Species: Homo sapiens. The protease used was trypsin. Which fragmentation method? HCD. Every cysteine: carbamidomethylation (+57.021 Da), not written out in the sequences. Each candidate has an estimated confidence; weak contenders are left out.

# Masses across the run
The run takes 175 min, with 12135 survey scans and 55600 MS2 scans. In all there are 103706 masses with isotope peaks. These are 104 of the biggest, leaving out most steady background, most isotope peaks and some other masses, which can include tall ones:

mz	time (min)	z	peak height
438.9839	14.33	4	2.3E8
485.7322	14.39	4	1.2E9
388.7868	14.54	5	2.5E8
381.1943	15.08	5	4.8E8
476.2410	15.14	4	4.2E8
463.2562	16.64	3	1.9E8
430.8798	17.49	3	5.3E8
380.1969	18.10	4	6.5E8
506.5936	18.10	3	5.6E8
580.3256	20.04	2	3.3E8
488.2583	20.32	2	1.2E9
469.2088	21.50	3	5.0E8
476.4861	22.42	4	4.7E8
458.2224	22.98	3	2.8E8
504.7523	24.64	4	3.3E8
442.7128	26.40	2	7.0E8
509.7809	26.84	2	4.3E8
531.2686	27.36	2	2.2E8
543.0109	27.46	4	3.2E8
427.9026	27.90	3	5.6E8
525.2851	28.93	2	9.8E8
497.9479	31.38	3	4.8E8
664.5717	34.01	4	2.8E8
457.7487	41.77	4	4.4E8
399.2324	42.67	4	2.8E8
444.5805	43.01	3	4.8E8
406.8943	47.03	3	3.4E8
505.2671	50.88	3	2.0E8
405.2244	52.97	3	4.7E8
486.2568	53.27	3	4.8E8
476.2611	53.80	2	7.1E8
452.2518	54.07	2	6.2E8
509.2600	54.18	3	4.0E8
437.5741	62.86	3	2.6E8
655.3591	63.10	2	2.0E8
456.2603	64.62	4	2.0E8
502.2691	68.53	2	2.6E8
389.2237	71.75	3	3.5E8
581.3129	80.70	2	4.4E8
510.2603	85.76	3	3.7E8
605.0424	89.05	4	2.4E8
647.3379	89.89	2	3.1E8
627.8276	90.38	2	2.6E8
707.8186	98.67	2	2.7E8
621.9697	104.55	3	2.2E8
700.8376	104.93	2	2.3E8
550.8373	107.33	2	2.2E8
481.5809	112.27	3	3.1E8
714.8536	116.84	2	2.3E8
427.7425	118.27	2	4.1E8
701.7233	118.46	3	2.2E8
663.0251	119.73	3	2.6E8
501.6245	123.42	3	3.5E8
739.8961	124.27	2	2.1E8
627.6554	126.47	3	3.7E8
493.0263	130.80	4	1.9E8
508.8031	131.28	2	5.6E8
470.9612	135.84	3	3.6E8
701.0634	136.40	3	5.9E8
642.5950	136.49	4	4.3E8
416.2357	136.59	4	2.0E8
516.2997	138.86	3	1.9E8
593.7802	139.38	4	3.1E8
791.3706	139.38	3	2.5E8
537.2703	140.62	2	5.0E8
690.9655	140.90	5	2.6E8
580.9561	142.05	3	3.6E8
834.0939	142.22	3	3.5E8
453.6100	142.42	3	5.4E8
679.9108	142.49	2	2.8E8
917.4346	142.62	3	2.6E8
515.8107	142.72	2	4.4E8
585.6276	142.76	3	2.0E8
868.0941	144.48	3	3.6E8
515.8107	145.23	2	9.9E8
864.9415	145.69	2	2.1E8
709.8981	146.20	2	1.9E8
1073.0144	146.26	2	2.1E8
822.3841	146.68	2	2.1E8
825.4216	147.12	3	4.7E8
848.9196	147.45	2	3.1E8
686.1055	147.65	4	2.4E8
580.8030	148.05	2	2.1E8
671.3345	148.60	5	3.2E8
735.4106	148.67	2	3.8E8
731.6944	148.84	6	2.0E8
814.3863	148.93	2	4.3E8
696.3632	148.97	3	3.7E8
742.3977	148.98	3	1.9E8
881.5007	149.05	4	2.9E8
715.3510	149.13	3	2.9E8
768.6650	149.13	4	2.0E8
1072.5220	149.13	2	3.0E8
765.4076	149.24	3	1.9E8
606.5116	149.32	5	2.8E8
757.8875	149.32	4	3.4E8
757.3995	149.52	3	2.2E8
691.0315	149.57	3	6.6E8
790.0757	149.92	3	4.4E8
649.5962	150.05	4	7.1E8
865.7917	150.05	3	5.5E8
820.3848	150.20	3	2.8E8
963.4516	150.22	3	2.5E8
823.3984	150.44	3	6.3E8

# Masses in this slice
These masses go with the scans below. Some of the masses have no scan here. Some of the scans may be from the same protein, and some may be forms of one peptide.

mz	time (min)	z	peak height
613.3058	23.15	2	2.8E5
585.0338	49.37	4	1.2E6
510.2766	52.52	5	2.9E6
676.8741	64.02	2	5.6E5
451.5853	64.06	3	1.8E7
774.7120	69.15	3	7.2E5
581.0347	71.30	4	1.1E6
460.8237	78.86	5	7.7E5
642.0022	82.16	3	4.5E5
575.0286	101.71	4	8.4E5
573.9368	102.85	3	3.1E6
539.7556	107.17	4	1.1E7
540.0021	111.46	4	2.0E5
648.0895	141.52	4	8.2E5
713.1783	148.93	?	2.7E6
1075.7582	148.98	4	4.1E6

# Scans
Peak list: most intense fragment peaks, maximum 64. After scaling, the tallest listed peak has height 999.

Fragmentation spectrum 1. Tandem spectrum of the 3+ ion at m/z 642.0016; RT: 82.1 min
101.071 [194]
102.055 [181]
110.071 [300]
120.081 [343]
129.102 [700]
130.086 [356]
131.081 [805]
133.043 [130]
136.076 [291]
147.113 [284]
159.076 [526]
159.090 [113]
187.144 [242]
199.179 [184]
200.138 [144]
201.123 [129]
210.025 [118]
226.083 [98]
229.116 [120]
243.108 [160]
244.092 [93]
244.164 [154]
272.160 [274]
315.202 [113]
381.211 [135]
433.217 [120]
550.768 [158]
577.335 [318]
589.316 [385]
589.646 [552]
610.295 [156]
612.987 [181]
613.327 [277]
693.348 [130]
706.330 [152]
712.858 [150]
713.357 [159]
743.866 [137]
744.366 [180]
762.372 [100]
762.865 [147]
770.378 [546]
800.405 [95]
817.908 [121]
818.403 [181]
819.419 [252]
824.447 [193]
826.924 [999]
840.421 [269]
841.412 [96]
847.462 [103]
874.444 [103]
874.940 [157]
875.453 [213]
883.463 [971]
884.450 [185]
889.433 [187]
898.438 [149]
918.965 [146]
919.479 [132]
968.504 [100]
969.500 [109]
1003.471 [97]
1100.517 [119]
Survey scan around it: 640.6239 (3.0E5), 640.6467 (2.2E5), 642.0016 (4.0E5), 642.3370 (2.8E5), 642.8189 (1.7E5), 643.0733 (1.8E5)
Candidates, best first:
1. SALIDRPAPYFERSSSK	99%
Annotation:
  147.113 y1 +K
  693.348 y6
  840.421 y7 +F
  1003.471 y8 +Y
  1100.517 y9 +P
  550.768 y9++
  712.858 y12++ +RPA
  770.378 y13++ +D
  826.924 y14++ +I
  883.463 y15++ +L
  918.965 y16++ +A
  612.987 y16+++
  159.076 b2 +SA
  272.160 b3 +L
  824.447 b8
  889.433 b16++
  129.102 y1-H2O
  130.086 y1-NH3
  817.908 y14-H2O++
  818.403 y14-NH3++
  874.444 y15-H2O++
  874.940 y15-NH3++
  131.081 a2
  244.164 a3
  201.123 internal ID-CO
  229.116 internal ID
  433.217 internal FER
  102.055 E immonium
  120.081 F immonium
  136.076 Y immonium
  613.327 y16+++ M+1
  713.357 y12++ M+1

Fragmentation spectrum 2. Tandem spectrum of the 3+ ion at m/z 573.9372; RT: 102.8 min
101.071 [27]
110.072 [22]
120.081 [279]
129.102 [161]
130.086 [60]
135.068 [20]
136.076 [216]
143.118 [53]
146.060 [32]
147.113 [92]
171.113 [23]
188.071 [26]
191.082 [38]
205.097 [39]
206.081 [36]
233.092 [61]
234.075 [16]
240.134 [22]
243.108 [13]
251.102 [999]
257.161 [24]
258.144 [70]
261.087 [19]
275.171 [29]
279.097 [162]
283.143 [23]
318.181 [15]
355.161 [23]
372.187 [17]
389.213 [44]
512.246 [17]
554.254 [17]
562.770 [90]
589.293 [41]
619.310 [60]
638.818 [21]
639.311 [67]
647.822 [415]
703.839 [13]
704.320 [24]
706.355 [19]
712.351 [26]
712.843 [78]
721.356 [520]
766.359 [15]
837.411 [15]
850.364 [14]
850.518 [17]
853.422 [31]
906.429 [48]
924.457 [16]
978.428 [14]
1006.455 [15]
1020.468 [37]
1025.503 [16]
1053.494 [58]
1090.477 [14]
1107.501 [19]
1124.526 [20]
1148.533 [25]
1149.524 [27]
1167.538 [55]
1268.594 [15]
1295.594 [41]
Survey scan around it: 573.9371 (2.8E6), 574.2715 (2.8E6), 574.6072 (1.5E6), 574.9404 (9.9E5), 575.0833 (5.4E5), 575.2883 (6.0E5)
Candidates, best first:
1. DYFGLTYRDAENQK	99%
Annotation:
  147.113 y1 +K
  275.171 y2 +Q
  389.213 y3 +N
  589.293 y5 +AE
  704.320 y6 +D
  512.246 y8++ +YR
  1124.526 y9 +T
  562.770 y9++
  619.310 y10++ +L
  647.822 y11++ +G
  721.356 y12++ +F
  279.097 b2 +DY
  129.102 y1-H2O
  130.086 y1-NH3
  257.161 y2-H2O
  258.144 y2-NH3
  372.187 y3-NH3
  1006.455 y8-NH3
  1107.501 y9-NH3
  554.254 y9-NH3++
  638.818 y11-H2O++
  639.311 y11-NH3++
  712.351 y12-H2O++
  712.843 y12-NH3++
  261.087 b2-H2O
  251.102 a2
  143.118 internal GL-CO
  171.113 internal GL
  205.097 internal FG
  243.108 internal NQ
  318.181 internal FGL
  101.071 Q immonium
  120.081 F immonium
  136.076 Y immonium

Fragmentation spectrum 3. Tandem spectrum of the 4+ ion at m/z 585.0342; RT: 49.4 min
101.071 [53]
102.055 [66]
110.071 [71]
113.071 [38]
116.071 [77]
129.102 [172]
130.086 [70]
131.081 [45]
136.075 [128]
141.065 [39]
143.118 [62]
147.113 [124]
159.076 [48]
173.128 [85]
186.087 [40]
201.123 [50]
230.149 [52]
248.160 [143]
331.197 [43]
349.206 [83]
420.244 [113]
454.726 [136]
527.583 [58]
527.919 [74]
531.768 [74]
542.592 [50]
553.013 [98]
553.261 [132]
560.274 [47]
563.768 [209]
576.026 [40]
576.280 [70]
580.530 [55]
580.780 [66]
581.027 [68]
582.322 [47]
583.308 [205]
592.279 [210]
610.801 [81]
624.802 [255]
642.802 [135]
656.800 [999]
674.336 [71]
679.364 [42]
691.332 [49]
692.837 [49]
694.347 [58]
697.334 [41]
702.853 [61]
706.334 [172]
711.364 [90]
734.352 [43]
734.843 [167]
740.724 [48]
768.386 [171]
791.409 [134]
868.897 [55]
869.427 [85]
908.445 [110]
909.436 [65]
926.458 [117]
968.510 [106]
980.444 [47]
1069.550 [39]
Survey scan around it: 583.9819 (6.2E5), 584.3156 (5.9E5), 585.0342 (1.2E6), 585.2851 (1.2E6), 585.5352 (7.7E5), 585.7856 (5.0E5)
Candidates, best first:
1. RYTM(+15.99)SRSLDGEVGTGQYATTK	99%
Annotation:
  147.113 y1 +K
  248.160 y2 +T
  349.206 y3 +T
  420.244 y4 +A
  583.308 y5 +Y
  711.364 y6 +Q
  768.386 y7 +G
  869.427 y8 +T
  926.458 y9 +G
  563.768 b9++
  592.279 b10++ +G
  656.800 b11++ +E
  706.334 b12++ +V
  734.843 b13++ +G
  129.102 y1-H2O
  130.086 y1-NH3
  230.149 y2-H2O
  116.071 y2-NH3++
  331.197 y3-H2O
  908.445 y9-H2O
  909.436 y9-NH3
  454.726 y9-H2O++
  868.897 b16-H2O++
  580.530 precursor-H2O++++
  580.780 precursor-NH3++++
  131.081 internal GT-CO
  141.065 internal GT-H2O
  159.076 internal GT
  173.128 internal SL-CO
  186.087 internal GQ
  201.123 internal SL
  101.071 Q immonium
  102.055 E immonium
  136.075 Y immonium
  581.027 precursor-NH3++++ M+1

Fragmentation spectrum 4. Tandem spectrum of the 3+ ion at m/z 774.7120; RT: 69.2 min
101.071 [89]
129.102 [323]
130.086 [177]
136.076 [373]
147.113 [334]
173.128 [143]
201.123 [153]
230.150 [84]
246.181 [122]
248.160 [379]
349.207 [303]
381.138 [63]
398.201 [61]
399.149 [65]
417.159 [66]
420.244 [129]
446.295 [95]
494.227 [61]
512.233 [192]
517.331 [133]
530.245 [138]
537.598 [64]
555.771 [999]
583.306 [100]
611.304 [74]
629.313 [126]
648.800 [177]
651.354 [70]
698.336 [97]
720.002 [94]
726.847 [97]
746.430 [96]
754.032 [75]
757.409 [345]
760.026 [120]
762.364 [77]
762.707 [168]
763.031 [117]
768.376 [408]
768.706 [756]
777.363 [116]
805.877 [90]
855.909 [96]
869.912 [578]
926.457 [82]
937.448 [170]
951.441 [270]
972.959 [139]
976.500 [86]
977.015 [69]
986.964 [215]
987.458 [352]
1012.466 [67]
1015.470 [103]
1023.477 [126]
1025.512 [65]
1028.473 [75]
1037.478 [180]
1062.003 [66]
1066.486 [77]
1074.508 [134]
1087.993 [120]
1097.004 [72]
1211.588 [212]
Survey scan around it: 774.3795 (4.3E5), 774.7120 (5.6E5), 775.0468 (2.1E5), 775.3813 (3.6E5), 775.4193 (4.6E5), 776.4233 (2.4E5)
Candidates, best first:
1. RYTMSRSLDGEVGTGQYATTK isolated at M+1	99%
Annotation:
  147.113 y1 +K
  248.160 y2 +T
  349.207 y3 +T
  420.244 y4 +A
  583.306 y5 +Y
  768.376 y7 +GQ
  926.457 y9 +GT
  1025.512 y10 +V
  1211.588 y12 +GE
  398.201 b6++
  555.771 b9++ +SLD
  648.800 b11++ +GE
  698.336 b12++ +V
  726.847 b13++ +G
  777.363 b14++ +T
  805.877 b15++ +G
  869.912 b16++ +Q
  951.441 b17++ +Y
  986.964 b18++ +A
  1037.478 b19++ +T
  1087.993 b20++ +T
  129.102 y1-H2O
  130.086 y1-NH3
  230.150 y2-H2O
  1074.508 y20-NH3++
  1028.473 b19-H2O++
  768.706 precursor-NH3+++
  173.128 internal SL-CO
  201.123 internal SL
  101.071 Q immonium
  136.076 Y immonium
  987.458 b18++ M+1

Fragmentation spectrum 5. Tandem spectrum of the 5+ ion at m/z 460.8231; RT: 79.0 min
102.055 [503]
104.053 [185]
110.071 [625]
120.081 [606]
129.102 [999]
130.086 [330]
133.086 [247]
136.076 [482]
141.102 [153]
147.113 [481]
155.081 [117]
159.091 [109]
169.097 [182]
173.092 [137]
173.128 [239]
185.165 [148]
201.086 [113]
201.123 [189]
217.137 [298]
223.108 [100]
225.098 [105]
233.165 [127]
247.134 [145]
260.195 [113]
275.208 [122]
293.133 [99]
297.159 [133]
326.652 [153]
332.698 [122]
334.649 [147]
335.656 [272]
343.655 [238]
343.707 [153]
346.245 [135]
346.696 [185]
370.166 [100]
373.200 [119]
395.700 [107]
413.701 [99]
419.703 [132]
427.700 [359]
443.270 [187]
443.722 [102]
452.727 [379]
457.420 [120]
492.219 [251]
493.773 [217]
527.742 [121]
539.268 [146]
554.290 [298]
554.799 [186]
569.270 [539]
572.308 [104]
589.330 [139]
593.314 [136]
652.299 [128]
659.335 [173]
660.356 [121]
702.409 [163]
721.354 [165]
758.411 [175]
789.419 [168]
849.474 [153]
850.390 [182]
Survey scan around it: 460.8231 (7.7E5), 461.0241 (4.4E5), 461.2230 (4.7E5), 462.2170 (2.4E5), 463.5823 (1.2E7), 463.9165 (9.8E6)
Candidates, best first:
1. SHRGM(+15.99)TPAEAEMHFLENAKK	98%
Annotation:
  147.113 y1 +K
  275.208 y2 +K
  346.245 y3 +A
  589.330 y5 +EN
  702.409 y6 +L
  849.474 y7 +F
  493.773 y8++ +H
  373.200 y9+++ +M
  659.335 y11++ +AE
  225.098 b2 +SH
  293.133 b5++ +RGM(+15.99)
  343.655 b6++ +T
  427.700 b8++ +PA
  492.219 b9++ +E
  527.742 b10++ +A
  129.102 y1-H2O
  130.086 y1-NH3
  572.308 y5-NH3
  334.649 b6-H2O++
  457.420 precursor-NH3^5
  102.055 E immonium
  104.053 M immonium
  110.071 H immonium
  120.081 F immonium

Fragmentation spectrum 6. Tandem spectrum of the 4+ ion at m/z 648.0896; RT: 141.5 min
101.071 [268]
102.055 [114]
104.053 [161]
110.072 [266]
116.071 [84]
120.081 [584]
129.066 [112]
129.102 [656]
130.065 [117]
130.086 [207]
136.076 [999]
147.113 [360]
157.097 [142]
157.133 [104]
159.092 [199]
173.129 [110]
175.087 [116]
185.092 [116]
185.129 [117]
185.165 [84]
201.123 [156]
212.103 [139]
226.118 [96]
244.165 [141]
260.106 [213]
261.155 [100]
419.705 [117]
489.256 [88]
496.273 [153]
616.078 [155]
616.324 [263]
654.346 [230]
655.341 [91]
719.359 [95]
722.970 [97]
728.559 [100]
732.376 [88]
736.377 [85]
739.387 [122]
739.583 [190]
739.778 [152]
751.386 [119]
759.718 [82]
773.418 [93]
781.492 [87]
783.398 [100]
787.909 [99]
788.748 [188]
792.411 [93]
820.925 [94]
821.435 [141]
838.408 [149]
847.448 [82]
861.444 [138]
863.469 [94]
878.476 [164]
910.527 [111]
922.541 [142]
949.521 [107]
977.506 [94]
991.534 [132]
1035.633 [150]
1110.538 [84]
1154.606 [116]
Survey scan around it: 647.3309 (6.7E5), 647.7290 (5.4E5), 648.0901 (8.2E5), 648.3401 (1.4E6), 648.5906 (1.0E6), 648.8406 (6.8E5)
Candidates, best first:
1. GAPSFVRLYQYPNFAGPHAALANK	90%
Annotation:
  147.113 y1 +K
  261.155 y2 +N
  878.476 y9
  949.521 y10 +A
  654.346 y13++ +PNF
  788.748 y21+++
  616.078 y22++++ +P
  129.066 b2 +GA
  226.118 b3 +P
  991.534 b9
  496.273 b9++
  820.925 b14++
  129.102 y1-H2O
  130.086 y1-NH3
  101.071 a2
  157.097 internal PS-CO
  157.133 internal AL-CO
  185.092 internal PS
  185.129 internal AL
  212.103 internal PN
  110.072 H immonium
  120.081 F immonium
  136.076 Y immonium
  616.324 y22++++ M+1

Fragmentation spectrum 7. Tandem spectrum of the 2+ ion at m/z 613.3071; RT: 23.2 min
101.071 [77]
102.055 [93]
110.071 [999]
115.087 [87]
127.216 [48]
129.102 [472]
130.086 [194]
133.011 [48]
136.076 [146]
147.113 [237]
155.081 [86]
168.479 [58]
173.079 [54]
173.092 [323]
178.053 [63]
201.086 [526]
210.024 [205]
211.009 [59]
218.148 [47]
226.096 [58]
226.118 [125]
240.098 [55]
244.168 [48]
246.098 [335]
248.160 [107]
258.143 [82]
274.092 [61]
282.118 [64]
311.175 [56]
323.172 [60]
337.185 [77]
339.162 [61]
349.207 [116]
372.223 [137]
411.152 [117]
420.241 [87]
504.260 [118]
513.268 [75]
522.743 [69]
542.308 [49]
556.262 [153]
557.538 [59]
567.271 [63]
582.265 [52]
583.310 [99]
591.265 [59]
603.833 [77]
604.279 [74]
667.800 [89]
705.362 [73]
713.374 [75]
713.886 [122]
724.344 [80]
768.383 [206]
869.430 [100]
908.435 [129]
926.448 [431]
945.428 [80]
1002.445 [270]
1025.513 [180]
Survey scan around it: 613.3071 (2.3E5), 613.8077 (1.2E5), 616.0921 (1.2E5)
Candidates, best first:
1. AEVGTGQYATTK	99%
Annotation:
  147.113 y1 +K
  248.160 y2 +T
  349.207 y3 +T
  420.241 y4 +A
  583.310 y5 +Y
  768.383 y7 +GQ
  869.430 y8 +T
  926.448 y9 +G
  1025.513 y10 +V
  513.268 y10++
  201.086 b2 +AE
  129.102 y1-H2O
  130.086 y1-NH3
  908.435 y9-H2O
  504.260 y10-H2O++
  339.162 b4-H2O
  173.092 a2
  258.143 internal VGT
  101.071 Q immonium
  102.055 E immonium
  136.076 Y immonium

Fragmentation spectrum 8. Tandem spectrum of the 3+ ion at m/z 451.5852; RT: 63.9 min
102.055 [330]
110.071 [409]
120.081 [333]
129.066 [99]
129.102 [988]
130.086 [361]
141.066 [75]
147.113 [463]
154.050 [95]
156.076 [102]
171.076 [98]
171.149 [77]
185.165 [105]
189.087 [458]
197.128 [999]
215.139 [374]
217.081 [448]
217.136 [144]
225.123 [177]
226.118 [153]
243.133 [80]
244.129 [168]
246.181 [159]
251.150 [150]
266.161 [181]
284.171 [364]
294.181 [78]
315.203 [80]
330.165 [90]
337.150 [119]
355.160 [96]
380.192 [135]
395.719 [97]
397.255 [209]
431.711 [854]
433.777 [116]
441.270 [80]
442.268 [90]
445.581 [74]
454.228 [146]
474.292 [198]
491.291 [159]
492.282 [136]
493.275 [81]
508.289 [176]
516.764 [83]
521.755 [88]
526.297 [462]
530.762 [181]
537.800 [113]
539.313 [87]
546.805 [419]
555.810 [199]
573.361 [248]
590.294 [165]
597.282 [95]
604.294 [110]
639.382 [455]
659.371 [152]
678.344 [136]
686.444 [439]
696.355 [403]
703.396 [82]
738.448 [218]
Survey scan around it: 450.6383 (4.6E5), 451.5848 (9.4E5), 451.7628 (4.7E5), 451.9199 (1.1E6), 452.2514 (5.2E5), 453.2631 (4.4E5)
Candidates, best first:
1. ELEDKVIELHK	99%
Annotation:
  147.113 y1 +K
  284.171 y2 +H
  397.255 y3 +L
  526.297 y4 +E
  639.382 y5 +I
  738.448 y6 +V
  433.777 y7++ +K
  491.291 y8++ +D
  555.810 y9++ +E
  243.133 b2 +EL
  129.102 y1-H2O
  130.086 y1-NH3
  266.161 y2-H2O
  508.289 y4-H2O
  546.805 y9-H2O++
  225.123 b2-H2O
  597.282 b5-H2O
  696.355 b6-H2O
  102.055 a1
  215.139 a2
  445.581 precursor-H2O+++
  380.192 internal ELH
  493.275 internal IELH
  110.071 H immonium

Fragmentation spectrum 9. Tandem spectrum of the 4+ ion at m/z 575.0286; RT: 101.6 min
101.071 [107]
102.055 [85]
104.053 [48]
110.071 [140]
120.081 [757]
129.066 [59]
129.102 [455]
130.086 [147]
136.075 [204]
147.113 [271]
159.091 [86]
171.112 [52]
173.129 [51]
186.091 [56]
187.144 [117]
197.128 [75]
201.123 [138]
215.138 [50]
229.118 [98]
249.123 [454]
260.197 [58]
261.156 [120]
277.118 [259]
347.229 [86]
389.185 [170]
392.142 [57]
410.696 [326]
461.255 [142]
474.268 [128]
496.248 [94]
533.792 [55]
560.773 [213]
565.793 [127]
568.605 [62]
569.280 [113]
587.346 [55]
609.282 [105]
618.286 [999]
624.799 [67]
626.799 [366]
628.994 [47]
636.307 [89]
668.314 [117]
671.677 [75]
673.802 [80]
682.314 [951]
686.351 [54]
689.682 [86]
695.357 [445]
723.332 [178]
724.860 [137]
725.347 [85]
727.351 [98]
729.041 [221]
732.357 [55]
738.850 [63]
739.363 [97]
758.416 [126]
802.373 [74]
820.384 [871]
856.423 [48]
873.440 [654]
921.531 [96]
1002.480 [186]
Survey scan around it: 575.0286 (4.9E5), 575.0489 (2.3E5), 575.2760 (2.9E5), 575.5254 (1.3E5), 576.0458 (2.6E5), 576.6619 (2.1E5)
Candidates, best first:
1. DRRYADLTEDQLPSCESLK isolated at M+1	90%
Annotation:
  147.113 y1 +K
  260.197 y2 +L
  347.229 y3 +S
  636.307 y5 +CE
  723.332 y6 +S
  820.384 y7 +P
  410.696 y7++
  389.185 b6++
  496.248 b8++ +LT
  560.773 b9++ +E
  618.286 b10++ +D
  682.314 b11++ +Q
  738.850 b12++ +L
  129.102 y1-H2O
  130.086 y1-NH3
  802.373 y7-H2O
  609.282 b10-H2O++
  673.802 b11-NH3++
  173.129 internal SL-CO
  187.144 internal LT-CO
  197.128 internal LT-H2O
  201.123 internal SL
  215.138 internal LT
  229.118 internal DL
  101.071 Q immonium
  102.055 E immonium
  136.075 Y immonium

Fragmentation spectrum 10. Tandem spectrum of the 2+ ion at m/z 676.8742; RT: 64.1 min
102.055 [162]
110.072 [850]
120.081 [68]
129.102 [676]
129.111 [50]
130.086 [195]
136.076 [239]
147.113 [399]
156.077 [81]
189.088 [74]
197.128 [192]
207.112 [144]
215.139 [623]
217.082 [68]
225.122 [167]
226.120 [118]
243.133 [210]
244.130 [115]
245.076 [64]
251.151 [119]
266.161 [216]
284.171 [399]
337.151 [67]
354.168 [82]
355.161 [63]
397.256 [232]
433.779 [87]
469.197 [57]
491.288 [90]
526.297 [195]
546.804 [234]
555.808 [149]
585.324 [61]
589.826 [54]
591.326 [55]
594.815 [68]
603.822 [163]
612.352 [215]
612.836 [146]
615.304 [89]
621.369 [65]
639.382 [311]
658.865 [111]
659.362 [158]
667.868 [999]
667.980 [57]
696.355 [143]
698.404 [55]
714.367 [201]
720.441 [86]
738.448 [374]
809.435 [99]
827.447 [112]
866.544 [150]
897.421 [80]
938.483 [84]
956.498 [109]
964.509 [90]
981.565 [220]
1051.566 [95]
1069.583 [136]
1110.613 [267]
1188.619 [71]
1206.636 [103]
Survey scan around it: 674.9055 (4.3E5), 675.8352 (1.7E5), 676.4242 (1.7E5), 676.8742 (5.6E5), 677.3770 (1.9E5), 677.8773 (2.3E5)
The same neutral mass as scan 8, at another charge and at about the same time. The peaks in common include scan 8's y2, y3, y4, y5, y6, y7++, y8++ and y9++.
Candidates, best first:
1. ELEDKVIELHK	99%
Annotation:
  147.113 y1 +K
  284.171 y2 +H
  397.256 y3 +L
  526.297 y4 +E
  639.382 y5 +I
  738.448 y6 +V
  866.544 y7 +K
  433.779 y7++
  981.565 y8 +D
  491.288 y8++
  1110.613 y9 +E
  555.808 y9++
  612.352 y10++ +L
  243.133 b2 +EL
  615.304 b5 +EDK
  714.367 b6 +V
  827.447 b7 +I
  956.498 b8 +E
  1069.583 b9 +L
  1206.636 b10 +H
  603.822 b10++
  129.102 y1-H2O
  130.086 y1-NH3
  266.161 y2-H2O
  621.369 y5-H2O
  720.441 y6-H2O
  546.804 y9-H2O++
  225.122 b2-H2O
  354.168 b3-H2O
  469.197 b4-H2O
  696.355 b6-H2O
  809.435 b7-H2O
  938.483 b8-H2O
  1051.566 b9-H2O
  1188.619 b10-H2O
  594.815 b10-H2O++
  102.055 a1
  215.139 a2
  667.868 precursor-H2O++
  217.082 internal ED-CO
  244.130 internal DK
  245.076 internal ED
  251.151 internal LH
  110.072 H immonium

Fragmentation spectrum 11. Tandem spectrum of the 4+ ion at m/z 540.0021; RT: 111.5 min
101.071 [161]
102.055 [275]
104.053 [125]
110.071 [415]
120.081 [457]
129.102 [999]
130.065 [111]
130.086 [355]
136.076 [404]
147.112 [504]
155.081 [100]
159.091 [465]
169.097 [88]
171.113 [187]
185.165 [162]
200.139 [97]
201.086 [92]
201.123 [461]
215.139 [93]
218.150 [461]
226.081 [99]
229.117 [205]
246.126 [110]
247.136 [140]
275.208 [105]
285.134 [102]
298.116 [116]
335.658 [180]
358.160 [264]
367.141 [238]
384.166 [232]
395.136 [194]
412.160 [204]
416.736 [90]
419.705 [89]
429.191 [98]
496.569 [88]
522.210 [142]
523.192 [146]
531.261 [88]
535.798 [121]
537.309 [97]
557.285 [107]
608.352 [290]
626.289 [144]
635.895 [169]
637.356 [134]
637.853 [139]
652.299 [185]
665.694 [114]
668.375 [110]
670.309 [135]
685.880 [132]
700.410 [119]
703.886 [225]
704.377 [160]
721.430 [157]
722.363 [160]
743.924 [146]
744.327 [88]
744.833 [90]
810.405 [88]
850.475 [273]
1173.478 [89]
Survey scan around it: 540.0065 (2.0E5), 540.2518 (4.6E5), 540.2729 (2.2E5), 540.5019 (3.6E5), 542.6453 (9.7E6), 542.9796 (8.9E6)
Candidates, best first:
1. SHRGMTPAEAEMHFLEN(+0.98)AK	90%
Annotation:
  147.112 y1 +K
  218.150 y2 +A
  722.363 y6
  496.569 y13+++
  285.134 b5++
  670.309 b6 +T
  335.658 b6++
  419.705 b8++ +PA
  129.102 y1-H2O
  130.086 y1-NH3
  200.139 y2-H2O
  201.123 y2-NH3
  557.285 y5-H2O
  652.299 b6-H2O
  358.160 internal LEN(+0.98)
  102.055 E immonium
  104.053 M immonium
  110.071 H immonium
  120.081 F immonium

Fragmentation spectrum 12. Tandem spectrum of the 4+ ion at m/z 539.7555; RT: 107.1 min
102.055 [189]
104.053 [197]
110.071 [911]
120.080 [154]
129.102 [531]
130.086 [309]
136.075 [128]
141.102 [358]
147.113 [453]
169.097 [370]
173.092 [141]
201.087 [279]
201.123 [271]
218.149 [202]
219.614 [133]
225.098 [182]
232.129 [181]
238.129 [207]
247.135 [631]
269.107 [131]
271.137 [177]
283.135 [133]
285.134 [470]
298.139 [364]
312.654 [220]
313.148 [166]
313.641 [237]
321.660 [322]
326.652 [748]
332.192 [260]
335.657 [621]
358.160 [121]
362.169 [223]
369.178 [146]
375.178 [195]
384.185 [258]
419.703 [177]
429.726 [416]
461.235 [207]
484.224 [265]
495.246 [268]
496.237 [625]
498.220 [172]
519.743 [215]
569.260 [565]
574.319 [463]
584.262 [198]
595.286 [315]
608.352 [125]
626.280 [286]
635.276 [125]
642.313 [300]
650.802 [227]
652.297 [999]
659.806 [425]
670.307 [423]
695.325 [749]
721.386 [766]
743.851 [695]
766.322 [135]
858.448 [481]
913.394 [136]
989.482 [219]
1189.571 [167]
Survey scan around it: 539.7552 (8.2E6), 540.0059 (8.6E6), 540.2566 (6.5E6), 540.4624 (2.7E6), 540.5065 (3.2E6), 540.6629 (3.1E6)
Relative to scan 11, the neutral mass is about 0.99 Da lighter. Shared peaks include that scan's b5++, b6, b6++, b8++, y1 and y2. Shifted by that mass, divided by the ion's charge: that scan's y6 to 721.386, y13+++ to 496.237.
Candidates, best first:
1. SHRGMTPAEAEMHFLENAK	99%
Annotation:
  147.113 y1 +K
  218.149 y2 +A
  332.192 y3 +N
  461.235 y4 +E
  574.319 y5 +L
  721.386 y6 +F
  858.448 y7 +H
  429.726 y7++
  989.482 y8 +M
  495.246 y8++
  1189.571 y10 +AE
  595.286 y10++
  659.806 y11++ +E
  695.325 y12++ +A
  743.851 y13++ +P
  496.237 y13+++
  225.098 b2 +SH
  219.614 b4++ +RG
  569.260 b5 +M
  285.134 b5++
  670.307 b6 +T
  335.657 b6++
  384.185 b7++ +P
  419.703 b8++ +A
  484.224 b9++ +E
  519.743 b10++ +A
  584.262 b11++ +E
  129.102 y1-H2O
  130.086 y1-NH3
  201.123 y2-NH3
  650.802 y11-H2O++
  652.297 b6-H2O
  326.652 b6-H2O++
  375.178 b7-H2O++
  642.313 a6
  141.102 internal PA-CO
  169.097 internal PA
  173.092 internal AE-CO
  201.087 internal AE
  269.107 internal MH
  298.139 internal PAE
  369.178 internal PAEA
  498.220 internal PAEAE
  102.055 E immonium
  104.053 M immonium
  110.071 H immonium
  120.080 F immonium

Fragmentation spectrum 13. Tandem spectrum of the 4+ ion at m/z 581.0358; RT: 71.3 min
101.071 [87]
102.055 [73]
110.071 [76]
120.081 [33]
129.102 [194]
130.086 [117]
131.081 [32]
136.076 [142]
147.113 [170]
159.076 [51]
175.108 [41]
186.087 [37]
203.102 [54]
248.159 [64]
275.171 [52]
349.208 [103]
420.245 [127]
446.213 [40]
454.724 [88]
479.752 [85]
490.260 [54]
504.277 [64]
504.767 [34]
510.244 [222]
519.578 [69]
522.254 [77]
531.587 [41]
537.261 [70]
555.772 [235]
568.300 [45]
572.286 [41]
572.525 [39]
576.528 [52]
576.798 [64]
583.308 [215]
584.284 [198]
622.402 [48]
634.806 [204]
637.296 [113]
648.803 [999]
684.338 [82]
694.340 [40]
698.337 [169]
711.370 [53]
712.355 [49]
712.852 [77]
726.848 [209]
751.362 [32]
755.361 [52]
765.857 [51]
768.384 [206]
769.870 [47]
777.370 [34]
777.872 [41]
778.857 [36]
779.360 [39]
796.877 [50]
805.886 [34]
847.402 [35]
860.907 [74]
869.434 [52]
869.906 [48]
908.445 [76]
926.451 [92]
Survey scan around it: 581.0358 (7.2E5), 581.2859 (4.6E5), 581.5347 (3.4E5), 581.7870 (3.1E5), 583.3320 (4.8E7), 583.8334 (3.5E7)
Compared with scan 3, the neutral mass is about 15.99 Da lighter. Recurring here: scan 3's y2, y3, y4, y5, y6, y7, y8 and y9. Moved by the same mass, divided by the ion's charge: that scan's b9++ to 555.772, b10++ to 584.284, b11++ to 648.803, b12++ to 698.337, b13++ to 726.848.
Candidates, best first:
1. RYTMSRSLDGEVGTGQYATTK	99%
Annotation:
  147.113 y1 +K
  248.159 y2 +T
  349.208 y3 +T
  175.108 y3++
  420.245 y4 +A
  583.308 y5 +Y
  711.370 y6 +Q
  768.384 y7 +G
  869.434 y8 +T
  926.451 y9 +G
  555.772 b9++
  584.284 b10++ +G
  648.803 b11++ +E
  698.337 b12++ +V
  726.848 b13++ +G
  777.370 b14++ +T
  805.886 b15++ +G
  869.906 b16++ +Q
  129.102 y1-H2O
  130.086 y1-NH3
  694.340 y6-NH3
  751.362 y7-NH3
  908.445 y9-H2O
  454.724 y9-H2O++
  755.361 y15-NH3++
  796.877 b15-H2O++
  860.907 b16-H2O++
  576.528 precursor-H2O++++
  131.081 internal GT-CO
  159.076 internal GT
  186.087 internal GQ
  203.102 internal TT
  101.071 Q immonium
  102.055 E immonium
  136.076 Y immonium
  777.872 b14++ M+1

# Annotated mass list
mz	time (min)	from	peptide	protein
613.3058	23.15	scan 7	AEVGTGQYATTK	a variant or close relative of EPB41L3
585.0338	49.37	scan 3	RYTM(+15.99)SRSLDGEVGTGQYATTK	EPB41L3
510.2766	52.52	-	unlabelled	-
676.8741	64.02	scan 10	ELEDKVIELHK	EPB41L3
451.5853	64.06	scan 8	ELEDKVIELHK	EPB41L3
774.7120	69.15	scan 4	RYTMSRSLDGEVGTGQYATTK isolated at M+1	EPB41L3
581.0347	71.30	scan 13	RYTMSRSLDGEVGTGQYATTK	EPB41L3
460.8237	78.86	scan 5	SHRGM(+15.99)TPAEAEMHFLENAKK	EPB41L3
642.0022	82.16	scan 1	SALIDRPAPYFERSSSK	EPB41L3
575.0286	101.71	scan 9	DRRYADLTEDQLPSCESLK isolated at M+1	PGAM1
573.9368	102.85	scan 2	DYFGLTYRDAENQK	EPB41L3
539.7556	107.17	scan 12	SHRGMTPAEAEMHFLENAK	EPB41L3
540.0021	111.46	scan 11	SHRGMTPAEAEMHFLEN(+0.98)AK	EPB41L3
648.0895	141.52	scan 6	GAPSFVRLYQYPNFAGPHAALANK	EIF2A
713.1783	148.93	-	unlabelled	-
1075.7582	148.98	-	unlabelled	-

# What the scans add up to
- Scans 1, 2, 3, 4, 5, 7, 8, 10, 11, 12 and 13: 7 peptides of Band 4.1-like protein 3 (EPB41L3, Q9Y2J2) or of its close relatives.